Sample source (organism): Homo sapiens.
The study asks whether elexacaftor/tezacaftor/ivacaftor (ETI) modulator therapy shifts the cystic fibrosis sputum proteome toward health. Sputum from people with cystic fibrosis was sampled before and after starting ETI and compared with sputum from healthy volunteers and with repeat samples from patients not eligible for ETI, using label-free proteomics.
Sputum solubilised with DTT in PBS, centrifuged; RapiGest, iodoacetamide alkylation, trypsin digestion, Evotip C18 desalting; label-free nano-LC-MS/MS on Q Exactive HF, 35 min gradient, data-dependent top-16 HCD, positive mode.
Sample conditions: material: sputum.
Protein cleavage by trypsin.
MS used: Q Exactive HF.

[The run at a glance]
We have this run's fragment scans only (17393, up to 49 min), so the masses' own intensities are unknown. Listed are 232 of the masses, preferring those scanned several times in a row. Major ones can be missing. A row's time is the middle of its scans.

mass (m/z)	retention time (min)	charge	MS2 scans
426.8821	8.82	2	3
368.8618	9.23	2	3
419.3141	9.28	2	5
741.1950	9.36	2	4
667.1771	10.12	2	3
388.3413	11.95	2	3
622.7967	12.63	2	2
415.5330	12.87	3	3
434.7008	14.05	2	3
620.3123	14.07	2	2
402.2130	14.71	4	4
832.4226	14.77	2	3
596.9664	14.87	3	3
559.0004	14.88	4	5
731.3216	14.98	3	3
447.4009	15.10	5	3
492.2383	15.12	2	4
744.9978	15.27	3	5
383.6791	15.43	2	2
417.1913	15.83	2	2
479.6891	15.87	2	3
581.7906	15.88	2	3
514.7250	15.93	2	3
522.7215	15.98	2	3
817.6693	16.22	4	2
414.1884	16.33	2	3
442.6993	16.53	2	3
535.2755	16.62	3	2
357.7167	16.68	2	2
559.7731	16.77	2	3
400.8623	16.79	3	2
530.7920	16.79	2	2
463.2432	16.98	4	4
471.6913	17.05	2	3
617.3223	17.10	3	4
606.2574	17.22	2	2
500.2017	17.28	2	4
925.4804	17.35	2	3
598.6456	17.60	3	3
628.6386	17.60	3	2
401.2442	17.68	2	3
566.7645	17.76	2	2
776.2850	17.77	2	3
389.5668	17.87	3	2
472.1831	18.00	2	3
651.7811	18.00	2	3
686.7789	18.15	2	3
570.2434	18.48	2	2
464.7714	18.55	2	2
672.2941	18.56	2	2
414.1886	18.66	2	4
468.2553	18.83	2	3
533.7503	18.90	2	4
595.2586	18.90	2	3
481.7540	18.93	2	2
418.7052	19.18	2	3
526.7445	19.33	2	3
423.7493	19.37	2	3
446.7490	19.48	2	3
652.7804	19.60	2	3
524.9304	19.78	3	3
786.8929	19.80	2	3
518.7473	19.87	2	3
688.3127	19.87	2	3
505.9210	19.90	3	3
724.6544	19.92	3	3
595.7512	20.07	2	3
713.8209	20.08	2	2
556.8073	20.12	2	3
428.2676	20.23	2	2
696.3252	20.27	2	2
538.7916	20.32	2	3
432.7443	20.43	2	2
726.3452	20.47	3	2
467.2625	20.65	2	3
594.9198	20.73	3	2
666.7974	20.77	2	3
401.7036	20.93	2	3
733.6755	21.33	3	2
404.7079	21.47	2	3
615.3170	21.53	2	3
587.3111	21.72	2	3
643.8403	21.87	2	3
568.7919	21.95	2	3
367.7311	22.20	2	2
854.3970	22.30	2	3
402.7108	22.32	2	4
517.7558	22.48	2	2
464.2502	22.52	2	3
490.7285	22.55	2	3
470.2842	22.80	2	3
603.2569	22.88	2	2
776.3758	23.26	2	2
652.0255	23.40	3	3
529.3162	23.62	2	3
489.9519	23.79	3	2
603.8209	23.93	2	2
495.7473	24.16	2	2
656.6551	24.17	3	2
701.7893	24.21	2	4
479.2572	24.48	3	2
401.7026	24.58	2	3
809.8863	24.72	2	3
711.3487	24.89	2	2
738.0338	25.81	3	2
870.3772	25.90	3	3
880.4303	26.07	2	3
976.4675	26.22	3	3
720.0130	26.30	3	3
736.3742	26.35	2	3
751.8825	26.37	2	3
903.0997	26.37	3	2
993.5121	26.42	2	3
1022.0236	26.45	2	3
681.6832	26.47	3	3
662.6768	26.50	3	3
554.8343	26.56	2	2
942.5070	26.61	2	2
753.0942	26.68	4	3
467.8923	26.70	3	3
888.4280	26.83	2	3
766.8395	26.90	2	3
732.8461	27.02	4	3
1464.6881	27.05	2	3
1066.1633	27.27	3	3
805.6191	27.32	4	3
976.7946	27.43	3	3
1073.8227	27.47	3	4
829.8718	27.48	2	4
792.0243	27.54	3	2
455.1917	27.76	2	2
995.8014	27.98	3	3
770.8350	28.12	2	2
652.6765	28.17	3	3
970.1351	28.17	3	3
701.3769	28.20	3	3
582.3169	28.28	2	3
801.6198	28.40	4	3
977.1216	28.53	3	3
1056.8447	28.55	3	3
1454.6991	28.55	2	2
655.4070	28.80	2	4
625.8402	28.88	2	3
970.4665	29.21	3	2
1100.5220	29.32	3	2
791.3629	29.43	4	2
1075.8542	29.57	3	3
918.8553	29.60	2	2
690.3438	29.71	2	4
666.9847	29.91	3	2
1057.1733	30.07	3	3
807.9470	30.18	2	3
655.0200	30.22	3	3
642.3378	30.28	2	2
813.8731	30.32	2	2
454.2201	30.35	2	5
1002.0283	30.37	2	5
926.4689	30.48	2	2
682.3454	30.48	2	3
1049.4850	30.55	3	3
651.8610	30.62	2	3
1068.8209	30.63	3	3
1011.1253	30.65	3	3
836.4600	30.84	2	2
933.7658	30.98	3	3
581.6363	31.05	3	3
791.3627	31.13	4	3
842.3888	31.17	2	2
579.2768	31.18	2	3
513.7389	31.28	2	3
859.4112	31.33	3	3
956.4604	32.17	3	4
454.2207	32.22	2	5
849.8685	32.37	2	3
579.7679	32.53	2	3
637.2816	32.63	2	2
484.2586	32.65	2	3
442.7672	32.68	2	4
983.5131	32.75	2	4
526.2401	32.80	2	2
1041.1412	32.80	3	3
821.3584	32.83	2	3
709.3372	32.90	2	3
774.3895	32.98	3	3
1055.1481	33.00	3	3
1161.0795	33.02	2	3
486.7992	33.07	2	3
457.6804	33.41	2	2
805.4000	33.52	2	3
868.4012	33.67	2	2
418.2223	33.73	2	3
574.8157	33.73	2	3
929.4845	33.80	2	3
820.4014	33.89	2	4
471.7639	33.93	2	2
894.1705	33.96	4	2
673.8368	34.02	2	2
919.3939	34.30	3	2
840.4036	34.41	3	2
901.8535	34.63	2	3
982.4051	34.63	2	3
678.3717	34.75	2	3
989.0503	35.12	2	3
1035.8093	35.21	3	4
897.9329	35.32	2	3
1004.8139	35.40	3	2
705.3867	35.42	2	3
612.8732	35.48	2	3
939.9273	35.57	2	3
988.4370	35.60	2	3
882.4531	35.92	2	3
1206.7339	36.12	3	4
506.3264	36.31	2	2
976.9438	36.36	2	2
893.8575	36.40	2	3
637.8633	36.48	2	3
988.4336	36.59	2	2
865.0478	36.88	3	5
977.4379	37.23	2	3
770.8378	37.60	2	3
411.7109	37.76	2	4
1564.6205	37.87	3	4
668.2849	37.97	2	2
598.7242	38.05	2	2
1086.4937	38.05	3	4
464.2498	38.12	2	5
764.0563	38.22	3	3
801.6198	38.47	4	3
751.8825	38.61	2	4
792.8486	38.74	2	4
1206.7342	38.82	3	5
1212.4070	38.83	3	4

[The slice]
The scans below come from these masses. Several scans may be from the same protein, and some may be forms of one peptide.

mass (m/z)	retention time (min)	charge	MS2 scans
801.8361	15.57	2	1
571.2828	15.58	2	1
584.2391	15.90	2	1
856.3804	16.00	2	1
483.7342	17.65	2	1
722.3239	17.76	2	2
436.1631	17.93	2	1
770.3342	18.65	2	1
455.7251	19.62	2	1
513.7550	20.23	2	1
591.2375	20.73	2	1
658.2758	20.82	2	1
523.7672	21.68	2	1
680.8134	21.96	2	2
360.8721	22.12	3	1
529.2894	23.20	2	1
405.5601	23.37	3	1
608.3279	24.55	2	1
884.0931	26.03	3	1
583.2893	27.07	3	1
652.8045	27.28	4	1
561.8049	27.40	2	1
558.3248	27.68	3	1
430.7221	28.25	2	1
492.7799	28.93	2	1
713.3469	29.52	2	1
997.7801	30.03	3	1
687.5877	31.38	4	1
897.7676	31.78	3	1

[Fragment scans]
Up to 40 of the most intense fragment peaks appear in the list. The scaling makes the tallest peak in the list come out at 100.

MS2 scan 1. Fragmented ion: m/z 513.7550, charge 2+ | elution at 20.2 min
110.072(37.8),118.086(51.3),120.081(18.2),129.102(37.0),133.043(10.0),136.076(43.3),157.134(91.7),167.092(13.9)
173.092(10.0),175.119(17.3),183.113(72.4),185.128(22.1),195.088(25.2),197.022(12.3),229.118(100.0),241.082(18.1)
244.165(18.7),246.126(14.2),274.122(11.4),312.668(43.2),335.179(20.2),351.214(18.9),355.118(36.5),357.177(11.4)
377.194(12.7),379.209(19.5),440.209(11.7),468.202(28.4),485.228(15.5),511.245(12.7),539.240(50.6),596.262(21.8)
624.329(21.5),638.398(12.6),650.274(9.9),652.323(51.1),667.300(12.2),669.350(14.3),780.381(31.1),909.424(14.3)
Best match: ALGHC(+57.02)LQEV [near certain]
From: Pulmonary surfactant-associated protein B (SFTPB, P07988)
What each peak is: 118.086 (y1) | 185.128 (b2) | 379.209 (b4) | 539.240 (b5) | 652.323 (b6) | 780.381 (b7) | 909.424 (b8) | 229.118 (y2-H2O) | 357.177 (y3-H2O) | 157.134 (a2) | 351.214 (a4) | 511.245 (a5) | 624.329 (a6) | 167.092 (int. GH-CO) | 195.088 (int. GH) | 246.126 (int. C(+57.02)L-CO) | 274.122 (int. C(+57.02)L) | 355.118 (int. GHC(+57.02)) | 468.202 (int. LGHC(+57.02)) | 110.072 (H immonium) | 133.043 (C(cam) immonium)

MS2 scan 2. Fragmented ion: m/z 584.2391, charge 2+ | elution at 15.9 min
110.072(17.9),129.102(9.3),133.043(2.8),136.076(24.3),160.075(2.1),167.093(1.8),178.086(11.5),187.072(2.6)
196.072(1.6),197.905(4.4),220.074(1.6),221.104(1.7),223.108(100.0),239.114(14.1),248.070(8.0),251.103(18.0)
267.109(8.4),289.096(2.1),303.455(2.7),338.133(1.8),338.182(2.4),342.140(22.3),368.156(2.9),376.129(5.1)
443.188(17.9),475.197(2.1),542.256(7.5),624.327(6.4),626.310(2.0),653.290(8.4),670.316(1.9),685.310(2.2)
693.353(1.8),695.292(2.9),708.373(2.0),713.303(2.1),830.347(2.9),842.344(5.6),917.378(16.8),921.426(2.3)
Best match: SYSC(+57.02)QVTHEG [near certain]
From: Immunoglobulin lambda-1 light chain (P0DOX8) (or a close relative)
What each peak is: 342.140 (y3) | 443.188 (y4) | 542.256 (y5) | 670.316 (y6) | 830.347 (y7) | 917.378 (y8) | 251.103 (b2) | 338.133 (b3) | 187.072 (y2-H2O) | 653.290 (y6-NH3) | 223.108 (a2) | 220.074 (int. SC(+57.02)-CO) | 221.104 (int. TH-H2O) | 239.114 (int. TH) | 248.070 (int. SC(+57.02)) | 267.109 (int. HE) | 289.096 (int. C(+57.02)Q) | 338.182 (int. VTH) | 368.156 (int. THE) | 376.129 (int. SC(+57.02)Q) | 475.197 (int. SC(+57.02)QV) | 110.072 (H immonium) | 133.043 (C(cam) immonium) | 136.076 (Y immonium)

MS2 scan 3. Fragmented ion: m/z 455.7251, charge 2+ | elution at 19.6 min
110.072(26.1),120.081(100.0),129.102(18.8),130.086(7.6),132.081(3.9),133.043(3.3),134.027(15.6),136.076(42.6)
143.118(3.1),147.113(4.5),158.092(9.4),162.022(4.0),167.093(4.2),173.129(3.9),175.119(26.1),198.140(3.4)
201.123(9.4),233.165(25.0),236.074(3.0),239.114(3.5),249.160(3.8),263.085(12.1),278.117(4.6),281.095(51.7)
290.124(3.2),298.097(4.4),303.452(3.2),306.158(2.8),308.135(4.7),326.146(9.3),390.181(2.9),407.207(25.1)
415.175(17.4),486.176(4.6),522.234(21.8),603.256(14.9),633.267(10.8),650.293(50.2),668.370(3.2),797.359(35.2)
Best match: IFQDTMR [near certain]
From: Pulmonary surfactant-associated protein B (SFTPB, P07988)
What each peak is: 175.119 (y1) | 306.158 (y2) | 407.207 (y3) | 522.234 (y4) | 650.293 (y5) | 797.359 (y6) | 158.092 (y1-NH3) | 390.181 (y3-NH3) | 633.267 (y5-NH3) | 233.165 (a2) | 120.081 (F immonium)

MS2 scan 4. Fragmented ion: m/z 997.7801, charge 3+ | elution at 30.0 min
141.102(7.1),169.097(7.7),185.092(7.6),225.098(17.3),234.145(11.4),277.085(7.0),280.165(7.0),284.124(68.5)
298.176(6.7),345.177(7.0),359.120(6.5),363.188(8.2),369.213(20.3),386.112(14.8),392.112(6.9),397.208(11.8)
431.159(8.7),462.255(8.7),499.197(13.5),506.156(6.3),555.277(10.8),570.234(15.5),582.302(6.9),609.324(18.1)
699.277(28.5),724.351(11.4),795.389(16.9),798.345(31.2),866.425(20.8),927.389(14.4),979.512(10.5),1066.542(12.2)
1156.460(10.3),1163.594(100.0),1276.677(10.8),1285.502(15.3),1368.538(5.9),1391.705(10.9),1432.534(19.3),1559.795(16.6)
Best match: no confident match

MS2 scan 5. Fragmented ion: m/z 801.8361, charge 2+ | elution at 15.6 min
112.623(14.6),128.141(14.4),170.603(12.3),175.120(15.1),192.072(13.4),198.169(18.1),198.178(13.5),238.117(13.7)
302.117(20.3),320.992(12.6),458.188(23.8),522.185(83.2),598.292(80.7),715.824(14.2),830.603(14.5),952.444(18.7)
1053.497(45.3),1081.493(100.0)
Best match: SRQPEPEQEPGM(+15.99)SD [toss-up]; else SRQPEPEQEP(+15.99)GMSD [long shot]
The fragments leave the site open.
From: Pulmonary surfactant-associated protein B (SFTPB, P07988), if the peptide is right
What each peak is (top candidate): 522.185 (y5) | 598.292 (b5) | 952.444 (b8) | 1081.493 (b9) | 458.188 (y5-CH4SO) | 1053.497 (a9) | 302.117 (int. PGM(+15.99))

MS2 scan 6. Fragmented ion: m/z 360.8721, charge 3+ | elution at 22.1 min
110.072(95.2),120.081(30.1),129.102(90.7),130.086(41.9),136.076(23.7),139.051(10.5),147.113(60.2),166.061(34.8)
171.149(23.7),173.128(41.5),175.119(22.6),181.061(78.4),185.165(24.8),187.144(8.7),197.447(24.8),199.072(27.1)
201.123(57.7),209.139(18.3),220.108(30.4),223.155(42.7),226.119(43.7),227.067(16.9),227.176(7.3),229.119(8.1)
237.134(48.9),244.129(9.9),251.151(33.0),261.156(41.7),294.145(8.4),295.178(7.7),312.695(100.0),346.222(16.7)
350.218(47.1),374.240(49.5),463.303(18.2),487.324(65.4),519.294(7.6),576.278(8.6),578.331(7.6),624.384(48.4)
Best match: EDIVHILNK [near certain]
From: Pulmonary surfactant-associated protein B (SFTPB, P07988)
What each peak is: 147.113 (y1) | 261.156 (y2) | 374.240 (y3) | 487.324 (y4) | 624.384 (y5) | 312.695 (y5++) | 129.102 (y1-H2O) | 130.086 (y1-NH3) | 244.129 (y2-NH3) | 227.067 (b2-H2O) | 576.278 (b5-H2O) | 350.218 (int. IVH) | 463.303 (int. IVHI) | 110.072 (H immonium)

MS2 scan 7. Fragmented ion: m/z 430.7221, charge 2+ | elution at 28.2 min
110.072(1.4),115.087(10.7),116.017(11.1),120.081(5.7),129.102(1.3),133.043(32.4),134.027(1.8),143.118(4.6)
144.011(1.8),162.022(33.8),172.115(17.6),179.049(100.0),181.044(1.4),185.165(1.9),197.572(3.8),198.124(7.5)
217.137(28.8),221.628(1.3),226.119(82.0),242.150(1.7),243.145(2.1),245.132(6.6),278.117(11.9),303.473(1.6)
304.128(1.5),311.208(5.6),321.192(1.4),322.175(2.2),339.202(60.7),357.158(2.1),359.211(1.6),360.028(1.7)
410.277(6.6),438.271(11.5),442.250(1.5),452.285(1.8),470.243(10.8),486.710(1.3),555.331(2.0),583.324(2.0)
Best match: MLPQLVC(+57.02) [very likely]
From: Pulmonary surfactant-associated protein B (SFTPB, P07988)
What each peak is: 179.049 (y1) | 278.117 (y2) | 245.132 (b2) | 470.243 (b4) | 583.324 (b5) | 217.137 (a2) | 442.250 (a4) | 555.331 (a5) | 339.202 (int. LPQ) | 438.271 (int. PQLV) | 452.285 (int. LPQL) | 133.043 (C(cam) immonium)

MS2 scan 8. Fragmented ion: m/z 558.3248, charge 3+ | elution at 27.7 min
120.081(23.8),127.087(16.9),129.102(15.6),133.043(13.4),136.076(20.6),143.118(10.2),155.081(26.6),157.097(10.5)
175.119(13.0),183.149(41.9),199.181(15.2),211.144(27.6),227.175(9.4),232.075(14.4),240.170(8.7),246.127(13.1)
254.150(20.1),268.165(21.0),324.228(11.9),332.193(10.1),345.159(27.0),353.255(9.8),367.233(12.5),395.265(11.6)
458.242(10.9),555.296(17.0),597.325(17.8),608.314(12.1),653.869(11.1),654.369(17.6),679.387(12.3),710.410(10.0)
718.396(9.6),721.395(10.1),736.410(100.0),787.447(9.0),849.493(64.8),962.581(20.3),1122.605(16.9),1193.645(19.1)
Best match: VGPLLAC(+57.02)IIGTQFRK [near certain]
From: Myeloperoxidase (MPO, P05164)
What each peak is: 679.387 (y5) | 736.410 (y6) | 849.493 (y7) | 962.581 (y8) | 1122.605 (y9) | 1193.645 (y10) | 597.325 (y10++) | 653.869 (y11++) | 710.410 (y12++) | 787.447 (y14++) | 157.097 (b2) | 254.150 (b3) | 367.233 (b4) | 718.396 (y6-H2O) | 129.102 (a2) | 127.087 (int. GP-CO) | 155.081 (int. GP) | 183.149 (int. PL-CO) | 199.181 (int. LL-CO) | 211.144 (int. PL) | 227.175 (int. LL) | 232.075 (int. AC(+57.02)) | 268.165 (int. GPL) | 324.228 (int. PLL) | 345.159 (int. LAC(+57.02)) | 395.265 (int. PLLA) | 458.242 (int. LLAC(+57.02)) | 555.296 (int. PLLAC(+57.02)) | 120.081 (F immonium) | 133.043 (C(cam) immonium) | 654.369 (y11++ M+1)

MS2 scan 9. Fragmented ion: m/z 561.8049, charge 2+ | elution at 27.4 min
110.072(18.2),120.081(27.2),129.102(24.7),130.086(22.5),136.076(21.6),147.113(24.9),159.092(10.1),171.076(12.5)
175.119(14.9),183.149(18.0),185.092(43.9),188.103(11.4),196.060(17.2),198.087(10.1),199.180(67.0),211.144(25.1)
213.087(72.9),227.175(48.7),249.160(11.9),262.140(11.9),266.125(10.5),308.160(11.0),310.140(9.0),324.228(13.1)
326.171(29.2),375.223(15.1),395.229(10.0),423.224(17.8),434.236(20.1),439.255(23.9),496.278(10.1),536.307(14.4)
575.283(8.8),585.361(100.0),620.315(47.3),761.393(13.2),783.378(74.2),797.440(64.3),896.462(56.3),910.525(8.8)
Best match: DPLPDPLLDK [near certain]
From: Pulmonary surfactant-associated protein B (SFTPB, P07988)
What each peak is: 147.113 (y1) | 262.140 (y2) | 375.223 (y3) | 585.361 (y5) | 797.440 (y7) | 910.525 (y8) | 213.087 (b2) | 326.171 (b3) | 423.224 (b4) | 129.102 (y1-H2O) | 130.086 (y1-NH3) | 308.160 (b3-H2O) | 185.092 (a2) | 395.229 (a4) | 310.140 (int. PDP) | 324.228 (int. PLL) | 439.255 (int. DPLL) | 536.307 (int. PDPLL)
Further peaks fit a co-eluting peptide: LLIYWASTR [z=2] - 175.119 (y1) | 227.175 (b2) | 434.236 (y4) | 620.315 (y5) | 783.378 (y6) | 896.462 (y7)

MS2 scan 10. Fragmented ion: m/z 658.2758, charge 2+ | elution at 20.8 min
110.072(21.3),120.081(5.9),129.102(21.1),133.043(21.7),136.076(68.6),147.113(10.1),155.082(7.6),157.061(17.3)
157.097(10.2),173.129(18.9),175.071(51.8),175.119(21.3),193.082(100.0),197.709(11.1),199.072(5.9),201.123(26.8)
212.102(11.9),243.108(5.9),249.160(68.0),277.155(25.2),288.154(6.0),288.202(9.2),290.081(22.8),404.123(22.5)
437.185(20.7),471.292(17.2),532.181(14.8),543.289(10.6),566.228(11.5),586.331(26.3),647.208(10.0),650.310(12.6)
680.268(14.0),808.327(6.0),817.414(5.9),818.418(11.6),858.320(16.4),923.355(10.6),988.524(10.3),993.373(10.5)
Best match: YIC(+57.02)ENQDSISS [near certain]
From: Albumin (ALB, P02768)
What each peak is: 193.082 (y2) | 277.155 (b2) | 437.185 (b3) | 566.228 (b4) | 680.268 (b5) | 808.327 (b6) | 923.355 (b7) | 175.071 (y2-H2O) | 288.154 (y3-H2O) | 249.160 (a2) | 173.129 (int. SI-CO) | 201.123 (int. SI) | 243.108 (int. NQ) | 290.081 (int. C(+57.02)E) | 404.123 (int. C(+57.02)EN) | 532.181 (int. C(+57.02)ENQ) | 133.043 (C(cam) immonium) | 136.076 (Y immonium)

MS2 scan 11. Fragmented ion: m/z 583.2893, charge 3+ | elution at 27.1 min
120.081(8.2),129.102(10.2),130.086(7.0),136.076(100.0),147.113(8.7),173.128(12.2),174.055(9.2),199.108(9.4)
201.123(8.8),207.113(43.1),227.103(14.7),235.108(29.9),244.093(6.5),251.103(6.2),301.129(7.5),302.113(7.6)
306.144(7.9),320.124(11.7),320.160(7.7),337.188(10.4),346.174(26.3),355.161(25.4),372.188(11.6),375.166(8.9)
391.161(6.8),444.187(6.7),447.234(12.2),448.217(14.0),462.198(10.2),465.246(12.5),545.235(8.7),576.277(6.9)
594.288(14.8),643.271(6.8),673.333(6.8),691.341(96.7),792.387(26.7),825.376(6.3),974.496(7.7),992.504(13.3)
Best match: YAASSYLSLTPEQW(+3.99)K [very likely]
From: Immunoglobulin lambda-1 light chain (P0DOX8) (or a close relative)
What each peak is: 147.113 (y1) | 337.188 (y2) | 465.246 (y3) | 594.288 (y4) | 691.341 (y5) | 346.174 (y5++) | 792.387 (y6) | 992.504 (y8) | 235.108 (b2) | 306.144 (b3) | 643.271 (b6) | 129.102 (y1-H2O) | 130.086 (y1-NH3) | 320.160 (y2-NH3) | 447.234 (y3-H2O) | 448.217 (y3-NH3) | 576.277 (y4-H2O) | 673.333 (y5-H2O) | 974.496 (y8-H2O) | 375.166 (b4-H2O) | 462.198 (b5-H2O) | 825.376 (b8-H2O) | 207.113 (a2) | 173.128 (int. LS-CO) | 199.108 (int. TP) | 201.123 (int. LS) | 227.103 (int. PE) | 251.103 (int. SY) | 355.161 (int. PEQ) | 545.235 (int. PEQW(+3.99)) | 136.076 (Y immonium)

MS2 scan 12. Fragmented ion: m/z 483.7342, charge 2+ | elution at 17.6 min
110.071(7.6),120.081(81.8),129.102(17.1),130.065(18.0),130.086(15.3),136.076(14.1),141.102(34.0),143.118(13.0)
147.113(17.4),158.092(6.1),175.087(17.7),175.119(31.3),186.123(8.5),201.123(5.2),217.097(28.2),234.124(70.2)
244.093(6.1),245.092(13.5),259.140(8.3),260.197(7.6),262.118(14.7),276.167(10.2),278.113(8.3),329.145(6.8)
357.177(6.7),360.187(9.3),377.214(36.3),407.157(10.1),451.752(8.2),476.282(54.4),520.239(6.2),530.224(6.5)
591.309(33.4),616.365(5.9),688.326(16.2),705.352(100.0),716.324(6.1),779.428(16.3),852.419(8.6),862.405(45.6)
Best match: NFNDVTTR [near certain]
From: CD59 glycoprotein (CD59, P13987)
What each peak is: 175.119 (y1) | 276.167 (y2) | 377.214 (y3) | 476.282 (y4) | 591.309 (y5) | 705.352 (y6) | 852.419 (y7) | 262.118 (b2) | 158.092 (y1-NH3) | 259.140 (y2-NH3) | 360.187 (y3-NH3) | 688.326 (y6-NH3) | 245.092 (b2-NH3) | 234.124 (a2) | 201.123 (int. VT) | 329.145 (int. NDV) | 120.081 (F immonium)

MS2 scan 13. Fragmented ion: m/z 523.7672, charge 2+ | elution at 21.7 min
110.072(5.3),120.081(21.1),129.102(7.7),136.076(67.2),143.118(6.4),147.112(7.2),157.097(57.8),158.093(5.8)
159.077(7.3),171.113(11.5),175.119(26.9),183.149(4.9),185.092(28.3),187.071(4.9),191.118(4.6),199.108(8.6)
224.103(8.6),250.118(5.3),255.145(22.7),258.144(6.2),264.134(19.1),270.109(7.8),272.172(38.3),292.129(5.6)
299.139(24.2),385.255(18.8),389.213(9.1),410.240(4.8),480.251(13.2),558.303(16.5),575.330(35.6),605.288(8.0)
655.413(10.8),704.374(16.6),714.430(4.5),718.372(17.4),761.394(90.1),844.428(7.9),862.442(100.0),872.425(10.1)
Best match: SPTGEW(+3.99)LPR [very likely]
From: Pulmonary surfactant-associated protein B (SFTPB, P07988)
What each peak is: 175.119 (y1) | 272.172 (y2) | 385.255 (y3) | 575.330 (y4) | 704.374 (y5) | 761.394 (y6) | 862.442 (y7) | 480.251 (y8++) | 185.092 (b2) | 158.093 (y1-NH3) | 255.145 (y2-NH3) | 558.303 (y4-NH3) | 844.428 (y7-H2O) | 157.097 (a2) | 258.144 (a3) | 159.077 (int. TG) | 171.113 (int. PT-CO) | 187.071 (int. GE) | 199.108 (int. PT)

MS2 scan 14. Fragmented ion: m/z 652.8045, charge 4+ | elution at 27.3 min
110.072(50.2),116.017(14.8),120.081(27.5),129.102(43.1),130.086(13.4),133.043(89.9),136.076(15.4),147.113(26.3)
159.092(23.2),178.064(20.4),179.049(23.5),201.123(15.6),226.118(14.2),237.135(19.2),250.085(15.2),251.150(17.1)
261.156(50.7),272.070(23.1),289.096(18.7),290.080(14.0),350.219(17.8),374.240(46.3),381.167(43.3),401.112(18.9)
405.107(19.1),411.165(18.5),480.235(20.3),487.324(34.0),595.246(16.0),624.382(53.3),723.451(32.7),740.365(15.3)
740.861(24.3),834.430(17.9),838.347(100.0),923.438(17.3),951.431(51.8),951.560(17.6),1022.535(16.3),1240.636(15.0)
Relative to scan 6, the neutral mass is about 1527.59 Da heavier. Recurring here: scan 6's y1, y2, y3, y4 and y5.
Best match: WGHVGADDLC(+57.02)QEC(+57.02)EDIVHILNK [near certain]
From: Pulmonary surfactant-associated protein B (SFTPB, P07988)
What each peak is: 147.113 (y1) | 261.156 (y2) | 374.240 (y3) | 487.324 (y4) | 624.382 (y5) | 723.451 (y6) | 951.560 (y8) | 1240.636 (y10) | 381.167 (b3) | 480.235 (b4) | 838.347 (b8) | 951.431 (b9) | 129.102 (y1-H2O) | 130.086 (y1-NH3) | 740.365 (y12-H2O++) | 740.861 (y12-NH3++) | 923.438 (a9) | 237.135 (int. HV) | 251.150 (int. HI) | 272.070 (int. EC(+57.02)-H2O) | 289.096 (int. C(+57.02)Q) | 290.080 (int. EC(+57.02)) | 350.219 (int. IVH) | 405.107 (int. C(+57.02)ED) | 110.072 (H immonium) | 133.043 (C(cam) immonium) | 159.092 (W immonium)

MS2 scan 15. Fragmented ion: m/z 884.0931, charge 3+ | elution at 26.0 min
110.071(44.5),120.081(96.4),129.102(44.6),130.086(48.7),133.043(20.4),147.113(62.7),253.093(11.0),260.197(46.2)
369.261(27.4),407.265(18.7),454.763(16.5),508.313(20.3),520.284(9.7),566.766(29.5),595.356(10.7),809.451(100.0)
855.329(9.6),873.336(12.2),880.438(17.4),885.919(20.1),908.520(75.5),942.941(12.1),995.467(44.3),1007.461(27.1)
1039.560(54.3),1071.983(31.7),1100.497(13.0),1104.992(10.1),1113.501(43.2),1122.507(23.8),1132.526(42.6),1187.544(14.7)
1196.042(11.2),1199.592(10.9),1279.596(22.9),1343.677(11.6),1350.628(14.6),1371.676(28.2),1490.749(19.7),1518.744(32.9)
Best match: LVRPEVDVMC(+57.02)TAFHDNEETFLK [near certain]
From: Albumin (ALB, P02768)
What each peak is: 147.113 (y1) | 260.197 (y2) | 407.265 (y3) | 508.313 (y4) | 880.438 (y7) | 995.467 (y8) | 1132.526 (y9) | 566.766 (y9++) | 1279.596 (y10) | 1350.628 (y11) | 369.261 (b3) | 595.356 (b5) | 809.451 (b7) | 908.520 (b8) | 454.763 (b8++) | 1039.560 (b9) | 520.284 (b9++) | 1199.592 (b10) | 1371.676 (b12) | 1518.744 (b13) | 885.919 (b15++) | 942.941 (b16++) | 1007.461 (b17++) | 1071.983 (b18++) | 1122.507 (b19++) | 1196.042 (b20++) | 129.102 (y1-H2O) | 130.086 (y1-NH3) | 1113.501 (b19-H2O++) | 1343.677 (a12) | 1490.749 (a13) | 253.093 (int. HD) | 110.071 (H immonium) | 120.081 (F immonium) | 133.043 (C(cam) immonium)

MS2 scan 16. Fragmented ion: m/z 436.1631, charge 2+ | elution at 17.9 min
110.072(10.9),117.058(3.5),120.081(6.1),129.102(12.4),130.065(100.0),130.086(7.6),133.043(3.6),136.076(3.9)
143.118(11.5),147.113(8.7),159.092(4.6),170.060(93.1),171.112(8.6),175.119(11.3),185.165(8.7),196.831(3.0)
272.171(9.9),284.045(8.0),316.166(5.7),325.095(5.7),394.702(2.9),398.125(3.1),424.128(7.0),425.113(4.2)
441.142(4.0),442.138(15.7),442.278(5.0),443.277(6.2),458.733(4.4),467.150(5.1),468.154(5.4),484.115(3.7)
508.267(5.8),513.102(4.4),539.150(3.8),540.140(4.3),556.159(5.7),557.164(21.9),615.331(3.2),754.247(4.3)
Best match: no reliable match

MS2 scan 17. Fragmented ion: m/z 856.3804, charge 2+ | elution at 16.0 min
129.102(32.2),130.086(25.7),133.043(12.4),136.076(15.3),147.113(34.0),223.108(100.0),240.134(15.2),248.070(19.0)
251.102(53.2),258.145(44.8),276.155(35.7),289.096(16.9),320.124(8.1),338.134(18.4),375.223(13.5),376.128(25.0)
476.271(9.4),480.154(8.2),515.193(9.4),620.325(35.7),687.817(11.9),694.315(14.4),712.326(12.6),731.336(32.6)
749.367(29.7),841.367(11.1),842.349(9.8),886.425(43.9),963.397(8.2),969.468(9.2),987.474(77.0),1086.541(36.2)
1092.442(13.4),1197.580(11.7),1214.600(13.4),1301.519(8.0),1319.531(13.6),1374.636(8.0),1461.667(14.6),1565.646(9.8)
Relative to scan 2, this peptide measures about 544.28 Da heavier. The peaks in common include scan 2's b2 and b3. Shifted by that mass: scan 2's y3 to 886.425 (y8 here), y4 to 987.474 (y9 here), y5 to 1086.541 (y10 here), y6 to 1214.600 (y11 here), y7 to 1374.636 (y12 here).
Best match: SYSC(+57.02)QVTHEGSTVEK [near certain]
From: Immunoglobulin lambda-1 light chain (P0DOX8) (or a close relative)
What each peak is: 147.113 (y1) | 276.155 (y2) | 375.223 (y3) | 476.271 (y4) | 620.325 (y6) | 749.367 (y7) | 886.425 (y8) | 987.474 (y9) | 1086.541 (y10) | 1214.600 (y11) | 1374.636 (y12) | 687.817 (y12++) | 1461.667 (y13) | 731.336 (y13++) | 251.102 (b2) | 338.134 (b3) | 963.397 (b8) | 1092.442 (b9) | 1565.646 (b14) | 129.102 (y1-H2O) | 130.086 (y1-NH3) | 258.145 (y2-H2O) | 969.468 (y9-H2O) | 1197.580 (y11-NH3) | 320.124 (b3-H2O) | 480.154 (b4-H2O) | 1319.531 (b12-H2O) | 223.108 (a2) | 248.070 (int. SC(+57.02)) | 289.096 (int. C(+57.02)Q) | 376.128 (int. SC(+57.02)Q) | 133.043 (C(cam) immonium) | 136.076 (Y immonium)

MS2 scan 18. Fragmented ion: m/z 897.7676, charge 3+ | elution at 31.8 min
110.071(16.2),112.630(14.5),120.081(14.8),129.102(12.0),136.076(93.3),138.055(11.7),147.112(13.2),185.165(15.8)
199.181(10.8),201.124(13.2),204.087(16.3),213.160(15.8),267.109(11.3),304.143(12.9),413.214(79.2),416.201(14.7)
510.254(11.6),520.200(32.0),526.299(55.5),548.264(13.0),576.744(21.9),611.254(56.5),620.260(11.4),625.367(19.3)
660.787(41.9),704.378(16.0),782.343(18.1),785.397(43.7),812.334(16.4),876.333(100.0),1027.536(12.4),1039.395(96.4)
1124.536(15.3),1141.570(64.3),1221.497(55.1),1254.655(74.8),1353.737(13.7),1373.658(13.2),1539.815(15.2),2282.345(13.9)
Best match: RM(+15.99)PC(+57.02)AEDYLSVVLNQ(+0.98)LC(+57.02)VLHEK [very likely]; else RM(+15.99)PC(+57.02)AEDYLSVVLN(+0.98)QLC(+57.02)VLHEK [long shot]
The fragments leave the site open.
From: Albumin (ALB, P02768)
What each peak is (top candidate): 147.112 (y1) | 413.214 (y3) | 526.299 (y4) | 625.367 (y5) | 785.397 (y6) | 1141.570 (y9) | 1254.655 (y10) | 1539.815 (y13) | 304.143 (b2) | 876.333 (b7) | 1039.395 (b8) | 520.200 (b8++) | 576.744 (b9++) | 620.260 (b10++) | 129.102 (y1-H2O) | 1124.536 (y9-NH3) | 812.334 (b7-CH4SO) | 1221.497 (b10-H2O) | 611.254 (b10-H2O++) | 660.787 (b11-H2O++) | 1373.658 (b12-CH4SO) | 185.165 (int. VL-CO) | 201.124 (int. LS) | 213.160 (int. VL) | 267.109 (int. HE) | 110.071 (H immonium) | 136.076 (Y immonium)

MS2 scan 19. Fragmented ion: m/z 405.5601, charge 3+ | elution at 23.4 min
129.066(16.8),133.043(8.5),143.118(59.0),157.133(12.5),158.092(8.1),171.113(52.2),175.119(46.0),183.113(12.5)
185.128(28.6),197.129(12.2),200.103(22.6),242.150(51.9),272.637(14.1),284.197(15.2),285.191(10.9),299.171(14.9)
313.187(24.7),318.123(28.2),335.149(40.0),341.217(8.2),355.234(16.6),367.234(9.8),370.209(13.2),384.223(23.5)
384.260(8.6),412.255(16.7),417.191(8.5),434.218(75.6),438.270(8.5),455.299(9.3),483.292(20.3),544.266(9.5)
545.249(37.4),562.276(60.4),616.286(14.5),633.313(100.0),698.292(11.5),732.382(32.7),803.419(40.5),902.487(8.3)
Best match: GALAVAVAQVC(+57.02)R [near certain]
From: Pulmonary surfactant-associated protein B (SFTPB, P07988)
What each peak is: 175.119 (y1) | 335.149 (y2) | 434.218 (y3) | 562.276 (y4) | 633.313 (y5) | 732.382 (y6) | 803.419 (y7) | 902.487 (y8) | 129.066 (b2) | 242.150 (b3) | 313.187 (b4) | 412.255 (b5) | 483.292 (b6) | 158.092 (y1-NH3) | 318.123 (y2-NH3) | 417.191 (y3-NH3) | 544.266 (y4-H2O) | 545.249 (y4-NH3) | 616.286 (y5-NH3) | 285.191 (a4) | 384.260 (a5) | 455.299 (a6) | 143.118 (int. AV-CO) | 157.133 (int. AL-CO) | 171.113 (int. AV) | 185.128 (int. AL) | 200.103 (int. AQ) | 284.197 (int. LAV) | 299.171 (int. VAQ) | 341.217 (int. AVAV) | 355.234 (int. ALAV) | 370.209 (int. AVAQ) | 133.043 (C(cam) immonium)

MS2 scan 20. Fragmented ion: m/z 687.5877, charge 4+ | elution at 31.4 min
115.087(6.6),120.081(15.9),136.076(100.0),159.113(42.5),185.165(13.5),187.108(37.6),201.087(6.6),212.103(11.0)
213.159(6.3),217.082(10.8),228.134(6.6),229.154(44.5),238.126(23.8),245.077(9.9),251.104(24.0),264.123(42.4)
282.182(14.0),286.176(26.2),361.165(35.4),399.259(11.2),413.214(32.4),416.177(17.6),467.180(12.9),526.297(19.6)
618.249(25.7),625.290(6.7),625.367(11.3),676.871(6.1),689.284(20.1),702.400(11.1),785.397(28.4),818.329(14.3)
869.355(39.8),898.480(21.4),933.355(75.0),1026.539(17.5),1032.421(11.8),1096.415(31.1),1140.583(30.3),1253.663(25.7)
Relative to scan 18, the neutral mass is about 56.04 Da heavier. Recurring here: scan 18's y3, y4, y5 and y6.
Best match: (+57.02)-RM(+15.99)PC(+57.02)AEDYLSVVLNQLC(+57.02)VLHEK [very likely]
From: Albumin (ALB, P02768)
What each peak is: 413.214 (y3) | 526.297 (y4) | 625.367 (y5) | 785.397 (y6) | 898.480 (y7) | 1026.539 (y8) | 1140.583 (y9) | 1253.663 (y10) | 676.871 (y11++) | 361.165 (b2) | 618.249 (b4) | 689.284 (b5) | 818.329 (b6) | 933.355 (b7) | 467.180 (b7++) | 1096.415 (b8) | 625.290 (b5-CH4SO) | 869.355 (b7-CH4SO) | 1032.421 (b8-CH4SO) | 159.113 (int. SV-CO) | 185.165 (int. VL-CO) | 187.108 (int. SV) | 201.087 (int. AE) | 213.159 (int. VL) | 217.082 (int. ED-CO) | 228.134 (int. LN) | 245.077 (int. ED) | 286.176 (int. SVV) | 399.259 (int. LSVV) | 136.076 (Y immonium)

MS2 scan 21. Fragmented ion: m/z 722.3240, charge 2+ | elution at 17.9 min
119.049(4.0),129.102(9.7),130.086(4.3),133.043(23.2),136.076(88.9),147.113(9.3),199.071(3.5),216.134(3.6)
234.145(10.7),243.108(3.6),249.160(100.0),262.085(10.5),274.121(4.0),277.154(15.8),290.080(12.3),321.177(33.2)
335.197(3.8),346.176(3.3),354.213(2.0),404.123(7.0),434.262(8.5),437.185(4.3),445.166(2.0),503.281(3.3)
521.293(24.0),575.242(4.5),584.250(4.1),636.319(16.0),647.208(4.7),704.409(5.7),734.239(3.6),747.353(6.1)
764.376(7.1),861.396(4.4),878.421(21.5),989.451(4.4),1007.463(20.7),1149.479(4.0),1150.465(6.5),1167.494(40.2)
Compared with scan 10, this peptide measures about 128.10 Da heavier. Recurring here: that scan's b2 and b3. Shifted by that mass: that scan's y2 to 321.177 (y3 here).
Best match: YIC(+57.02)ENQDSISSK [near certain]
From: Albumin (ALB, P02768)
What each peak is: 147.113 (y1) | 234.145 (y2) | 321.177 (y3) | 434.262 (y4) | 521.293 (y5) | 636.319 (y6) | 764.376 (y7) | 878.421 (y8) | 1007.463 (y9) | 1167.494 (y10) | 584.250 (y10++) | 277.154 (b2) | 437.185 (b3) | 129.102 (y1-H2O) | 130.086 (y1-NH3) | 216.134 (y2-H2O) | 503.281 (y5-H2O) | 747.353 (y7-NH3) | 861.396 (y8-NH3) | 989.451 (y9-H2O) | 1149.479 (y10-H2O) | 1150.465 (y10-NH3) | 575.242 (y10-H2O++) | 249.160 (a2) | 243.108 (int. NQ) | 262.085 (int. C(+57.02)E-CO) | 274.121 (int. IC(+57.02)) | 290.080 (int. C(+57.02)E) | 404.123 (int. C(+57.02)EN) | 445.166 (int. NQDS) | 133.043 (C(cam) immonium) | 136.076 (Y immonium)

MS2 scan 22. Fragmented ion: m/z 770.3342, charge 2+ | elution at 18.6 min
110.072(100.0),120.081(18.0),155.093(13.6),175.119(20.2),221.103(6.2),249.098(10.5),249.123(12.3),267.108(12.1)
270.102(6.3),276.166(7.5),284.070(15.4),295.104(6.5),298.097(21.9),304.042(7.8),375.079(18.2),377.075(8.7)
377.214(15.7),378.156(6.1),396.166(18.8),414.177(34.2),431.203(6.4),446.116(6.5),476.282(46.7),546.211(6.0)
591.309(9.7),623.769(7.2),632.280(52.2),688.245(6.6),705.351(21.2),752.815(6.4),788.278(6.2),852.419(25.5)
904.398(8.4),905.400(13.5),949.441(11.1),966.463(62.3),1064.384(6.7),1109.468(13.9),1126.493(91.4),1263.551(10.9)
Relative to scan 12, the neutral mass is about 573.20 Da heavier. Shared peaks include scan 12's y1, y2, y3, y4, y5, y6 and y7.
Best match: FEHC(+57.02)NFNDVTTR [near certain]
From: CD59 glycoprotein (CD59, P13987)
What each peak is: 175.119 (y1) | 276.166 (y2) | 377.214 (y3) | 476.282 (y4) | 591.309 (y5) | 705.351 (y6) | 852.419 (y7) | 966.463 (y8) | 1126.493 (y9) | 1263.551 (y10) | 632.280 (y10++) | 414.177 (b3) | 688.245 (b5) | 1064.384 (b8) | 949.441 (y8-NH3) | 1109.468 (y9-NH3) | 623.769 (y10-NH3++) | 396.166 (b3-H2O) | 249.123 (a2) | 249.098 (int. EH-H2O) | 267.108 (int. EH) | 270.102 (int. HC(+57.02)-CO) | 298.097 (int. HC(+57.02)) | 110.072 (H immonium) | 120.081 (F immonium)

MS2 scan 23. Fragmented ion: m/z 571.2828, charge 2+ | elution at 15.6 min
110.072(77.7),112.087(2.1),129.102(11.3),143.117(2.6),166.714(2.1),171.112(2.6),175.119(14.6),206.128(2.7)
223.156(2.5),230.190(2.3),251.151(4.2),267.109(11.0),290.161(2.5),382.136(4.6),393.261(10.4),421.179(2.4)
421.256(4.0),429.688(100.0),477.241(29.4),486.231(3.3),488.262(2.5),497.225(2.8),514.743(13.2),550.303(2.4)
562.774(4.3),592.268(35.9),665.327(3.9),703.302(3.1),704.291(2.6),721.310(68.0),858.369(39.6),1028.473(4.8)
Best match: LGIHEDSTNR [near certain]
From: Heat shock protein HSP 90-beta (HSP90AB1, P08238)
What each peak is: 175.119 (y1) | 477.241 (y4) | 592.268 (y5) | 721.310 (y6) | 858.369 (y7) | 429.688 (y7++) | 486.231 (y8++) | 1028.473 (y9) | 514.743 (y9++) | 171.112 (b2) | 421.256 (b4) | 550.303 (b5) | 665.327 (b6) | 703.302 (y6-H2O) | 704.291 (y6-NH3) | 421.179 (y7-NH3++) | 143.117 (a2) | 393.261 (a4) | 562.774 (precursor-NH3++) | 223.156 (int. IH-CO) | 251.151 (int. IH) | 267.109 (int. HE) | 382.136 (int. HED) | 110.072 (H immonium) | 112.087 (R-NH3 immonium)

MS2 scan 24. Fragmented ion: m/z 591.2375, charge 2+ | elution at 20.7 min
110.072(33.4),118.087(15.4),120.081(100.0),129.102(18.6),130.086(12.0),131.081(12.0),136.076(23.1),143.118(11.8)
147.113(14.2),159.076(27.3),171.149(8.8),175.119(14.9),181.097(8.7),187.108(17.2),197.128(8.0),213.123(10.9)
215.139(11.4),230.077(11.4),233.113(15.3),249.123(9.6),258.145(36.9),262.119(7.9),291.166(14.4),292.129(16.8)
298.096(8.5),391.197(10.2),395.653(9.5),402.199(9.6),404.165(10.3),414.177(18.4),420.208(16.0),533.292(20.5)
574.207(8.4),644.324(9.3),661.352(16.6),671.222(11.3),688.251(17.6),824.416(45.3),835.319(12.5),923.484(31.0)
Compared with scan 22, this peptide measures about 358.19 Da lighter. Recurring here: that scan's b3 and b5. Shifted by that mass: that scan's y4 to 118.087 (y1 here), y5 to 233.113 (y2 here).
Best match: FEHC(+57.02)NFNDV [near certain]
From: CD59 glycoprotein (CD59, P13987)
What each peak is: 118.087 (y1) | 233.113 (y2) | 414.177 (b3) | 574.207 (b4) | 688.251 (b5) | 835.319 (b6) | 671.222 (b5-NH3) | 249.123 (a2) | 110.072 (H immonium) | 120.081 (F immonium)

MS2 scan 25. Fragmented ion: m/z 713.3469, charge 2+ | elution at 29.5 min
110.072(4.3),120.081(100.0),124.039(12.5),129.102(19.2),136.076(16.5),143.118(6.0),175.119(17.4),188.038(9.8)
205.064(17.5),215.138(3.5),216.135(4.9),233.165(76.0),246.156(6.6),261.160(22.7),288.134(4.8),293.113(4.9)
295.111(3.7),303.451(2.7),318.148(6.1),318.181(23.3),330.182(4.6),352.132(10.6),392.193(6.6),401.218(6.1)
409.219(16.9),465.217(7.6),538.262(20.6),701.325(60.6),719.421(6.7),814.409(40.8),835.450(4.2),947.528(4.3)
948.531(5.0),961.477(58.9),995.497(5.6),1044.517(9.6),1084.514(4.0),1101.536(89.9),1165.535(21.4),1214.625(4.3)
Best match: FLGM(+15.99)FLYEYAR [near certain]
From: Albumin (ALB, P02768)
What each peak is: 175.119 (y1) | 246.156 (y2) | 409.219 (y3) | 538.262 (y4) | 701.325 (y5) | 814.409 (y6) | 961.477 (y7) | 1165.535 (y9) | 261.160 (b2) | 318.181 (b3) | 465.217 (b4) | 392.193 (y3-NH3) | 1044.517 (y8-CH4SO) | 1101.536 (y9-CH4SO) | 1214.625 (y10-CH4SO) | 401.218 (b4-CH4SO) | 233.165 (a2) | 205.064 (int. GM(+15.99)) | 293.113 (int. YE) | 295.111 (int. M(+15.99)F) | 318.148 (int. LGM(+15.99)) | 352.132 (int. GM(+15.99)F) | 120.081 (F immonium) | 136.076 (Y immonium)

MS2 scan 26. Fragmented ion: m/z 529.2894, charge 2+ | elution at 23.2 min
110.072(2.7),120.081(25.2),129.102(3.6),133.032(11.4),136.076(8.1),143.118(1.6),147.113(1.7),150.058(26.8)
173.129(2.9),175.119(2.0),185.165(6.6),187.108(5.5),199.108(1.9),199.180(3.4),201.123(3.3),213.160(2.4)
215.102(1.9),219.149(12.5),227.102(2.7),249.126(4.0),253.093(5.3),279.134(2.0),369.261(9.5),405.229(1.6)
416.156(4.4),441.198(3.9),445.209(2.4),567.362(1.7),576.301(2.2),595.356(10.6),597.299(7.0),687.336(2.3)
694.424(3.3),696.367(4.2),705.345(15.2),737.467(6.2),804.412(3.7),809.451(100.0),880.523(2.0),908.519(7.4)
Against scan 15, this peptide measures about 1592.69 Da lighter. The peaks in common include scan 15's b3, b5, b7 and b8.
Best match: LVRPEVDVM [near certain]
From: Albumin (ALB, P02768)
What each peak is: 150.058 (y1) | 249.126 (y2) | 213.160 (b2) | 369.261 (b3) | 595.356 (b5) | 694.424 (b6) | 809.451 (b7) | 405.229 (b7++) | 908.519 (b8) | 445.209 (y4-H2O) | 185.165 (a2) | 567.362 (a5) | 880.523 (a8) | 187.108 (int. VD-CO) | 199.108 (int. PE-CO) | 215.102 (int. VD) | 227.102 (int. PE) | 441.198 (int. PEVD)

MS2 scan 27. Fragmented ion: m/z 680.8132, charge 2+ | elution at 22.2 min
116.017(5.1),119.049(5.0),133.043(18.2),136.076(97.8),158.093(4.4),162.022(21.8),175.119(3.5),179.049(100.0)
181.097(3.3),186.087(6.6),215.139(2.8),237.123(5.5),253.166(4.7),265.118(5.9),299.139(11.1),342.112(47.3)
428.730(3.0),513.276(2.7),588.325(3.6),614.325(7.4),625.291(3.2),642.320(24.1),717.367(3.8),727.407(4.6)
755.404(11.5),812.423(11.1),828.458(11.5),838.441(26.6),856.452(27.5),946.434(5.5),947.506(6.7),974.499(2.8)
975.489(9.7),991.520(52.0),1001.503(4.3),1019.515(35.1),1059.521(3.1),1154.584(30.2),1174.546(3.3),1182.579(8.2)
Best match: LRENELTYYC(+57.02) [near certain]
From: CD59 glycoprotein (CD59, P13987)
What each peak is: 179.049 (y1) | 342.112 (y2) | 513.276 (b4) | 642.320 (b5) | 755.404 (b6) | 856.452 (b7) | 428.730 (b7++) | 1019.515 (b8) | 1182.579 (b9) | 253.166 (b2-NH3) | 625.291 (b5-NH3) | 838.441 (b7-H2O) | 1001.503 (b8-H2O) | 614.325 (a5) | 727.407 (a6) | 828.458 (a7) | 991.520 (a8) | 1154.584 (a9) | 215.139 (int. LT) | 237.123 (int. TY-CO) | 265.118 (int. TY) | 133.043 (C(cam) immonium) | 136.076 (Y immonium)

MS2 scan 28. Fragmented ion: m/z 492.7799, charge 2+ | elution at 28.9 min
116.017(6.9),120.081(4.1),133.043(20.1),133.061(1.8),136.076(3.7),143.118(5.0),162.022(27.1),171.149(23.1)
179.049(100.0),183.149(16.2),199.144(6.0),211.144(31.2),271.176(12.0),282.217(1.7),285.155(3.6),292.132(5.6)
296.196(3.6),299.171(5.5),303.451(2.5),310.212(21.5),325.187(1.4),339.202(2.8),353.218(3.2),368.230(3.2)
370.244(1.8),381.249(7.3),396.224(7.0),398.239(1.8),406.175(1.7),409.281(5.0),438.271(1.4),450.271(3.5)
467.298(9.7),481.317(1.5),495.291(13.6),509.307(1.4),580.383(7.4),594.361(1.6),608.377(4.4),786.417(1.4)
Best match: VVPLVAGGIC(+57.02) [near certain]
From: Pulmonary surfactant-associated protein B (SFTPB, P07988)
What each peak is: 179.049 (y1) | 292.132 (y2) | 406.175 (y4) | 786.417 (y8) | 199.144 (b2) | 296.196 (b3) | 409.281 (b4) | 171.149 (a2) | 285.155 (int. VAGG) | 299.171 (int. AGGI) | 310.212 (int. VPL) | 381.249 (int. PLVA) | 438.271 (int. PLVAG) | 495.291 (int. PLVAGG) | 133.043 (C(cam) immonium)

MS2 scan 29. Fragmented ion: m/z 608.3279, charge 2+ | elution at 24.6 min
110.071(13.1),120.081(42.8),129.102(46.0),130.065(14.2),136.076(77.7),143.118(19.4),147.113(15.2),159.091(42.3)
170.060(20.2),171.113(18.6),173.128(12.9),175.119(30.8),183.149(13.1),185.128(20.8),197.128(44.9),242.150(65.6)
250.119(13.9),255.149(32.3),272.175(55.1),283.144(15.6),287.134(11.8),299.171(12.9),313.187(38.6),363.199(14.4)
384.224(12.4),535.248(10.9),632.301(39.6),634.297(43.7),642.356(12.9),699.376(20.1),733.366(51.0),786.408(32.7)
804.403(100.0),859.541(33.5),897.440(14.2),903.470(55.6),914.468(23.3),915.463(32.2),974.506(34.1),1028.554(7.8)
Compared with scan 19, this peptide measures about 0.98 Da heavier. The peaks in common include that scan's b3, b4 and y1. Shifted by that mass: scan 19's y5 to 634.297, y6 to 733.366, y7 to 804.403, y8 to 903.470.
Best match: GALAVAVAQ(+0.98)VC(+57.02)R [very likely]
From: Pulmonary surfactant-associated protein B (SFTPB, P07988)
What each peak is: 175.119 (y1) | 634.297 (y5) | 733.366 (y6) | 804.403 (y7) | 903.470 (y8) | 974.506 (y9) | 242.150 (b3) | 313.187 (b4)

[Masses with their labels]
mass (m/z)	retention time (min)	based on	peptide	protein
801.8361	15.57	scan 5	SRQPEPEQEPGM(+15.99)SD (only a guess)	SFTPB, if the peptide is right
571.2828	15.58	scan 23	LGIHEDSTNR	HSP90AB1
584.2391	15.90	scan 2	SYSC(+57.02)QVTHEG	Immunoglobulin lambda-1 light chain (P0DOX8) (or a close relative)
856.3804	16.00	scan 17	SYSC(+57.02)QVTHEGSTVEK	Immunoglobulin lambda-1 light chain (P0DOX8) (or a close relative)
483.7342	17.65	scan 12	NFNDVTTR	CD59
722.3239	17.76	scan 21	YIC(+57.02)ENQDSISSK	ALB
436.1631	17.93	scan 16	unassigned	-
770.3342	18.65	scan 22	FEHC(+57.02)NFNDVTTR	CD59
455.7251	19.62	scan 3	IFQDTMR	SFTPB
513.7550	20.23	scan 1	ALGHC(+57.02)LQEV	SFTPB
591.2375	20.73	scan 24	FEHC(+57.02)NFNDV	CD59
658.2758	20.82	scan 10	YIC(+57.02)ENQDSISS	ALB
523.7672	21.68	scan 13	SPTGEW(+3.99)LPR	SFTPB
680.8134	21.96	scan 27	LRENELTYYC(+57.02)	CD59
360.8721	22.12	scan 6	EDIVHILNK	SFTPB
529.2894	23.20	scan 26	LVRPEVDVM	ALB
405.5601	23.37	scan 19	GALAVAVAQVC(+57.02)R	SFTPB
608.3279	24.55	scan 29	GALAVAVAQ(+0.98)VC(+57.02)R	SFTPB
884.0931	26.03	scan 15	LVRPEVDVMC(+57.02)TAFHDNEETFLK	ALB
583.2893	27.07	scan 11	YAASSYLSLTPEQW(+3.99)K	Immunoglobulin lambda-1 light chain (P0DOX8) (or a close relative)
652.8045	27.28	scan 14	WGHVGADDLC(+57.02)QEC(+57.02)EDIVHILNK	SFTPB
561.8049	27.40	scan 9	DPLPDPLLDK	SFTPB
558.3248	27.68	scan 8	VGPLLAC(+57.02)IIGTQFRK	MPO
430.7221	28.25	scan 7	MLPQLVC(+57.02)	SFTPB
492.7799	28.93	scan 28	VVPLVAGGIC(+57.02)	SFTPB
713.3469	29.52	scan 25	FLGM(+15.99)FLYEYAR	ALB
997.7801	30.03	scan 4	unassigned	-
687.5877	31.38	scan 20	(+57.02)-RM(+15.99)PC(+57.02)AEDYLSVVLNQLC(+57.02)VLHEK	ALB
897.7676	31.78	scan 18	RM(+15.99)PC(+57.02)AEDYLSVVLNQ(+0.98)LC(+57.02)VLHEK (site uncertain)	ALB

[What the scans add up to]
- Scans 1, 3, 6, 7, 9, 13, 14, 19, 28 and 29: 9 peptides of Pulmonary surfactant-associated protein B (SFTPB, P07988). These scans cover residues 51-81, 87-93, 166-175, 225-246, 265-271 and 287-295 of its 381 residues. Scan 5 may belong here too.
- Scans 2, 11 and 17: 3 peptides of Immunoglobulin lambda-1 light chain (P0DOX8). These scans cover residues 176-190 and 194-208 of its 216 residues. Each could also come from a close relative.
- Scans 10, 15, 18, 20, 21, 25 and 26: 6 peptides of Albumin (ALB, P02768). These scans cover residues 139-160, 287-298, 350-360 and 469-490 of its 609 residues.
- Scans 12, 22, 24 and 27: 4 peptides of CD59 glycoprotein (CD59, P13987). These scans cover residues 67-88 of its 128 residues.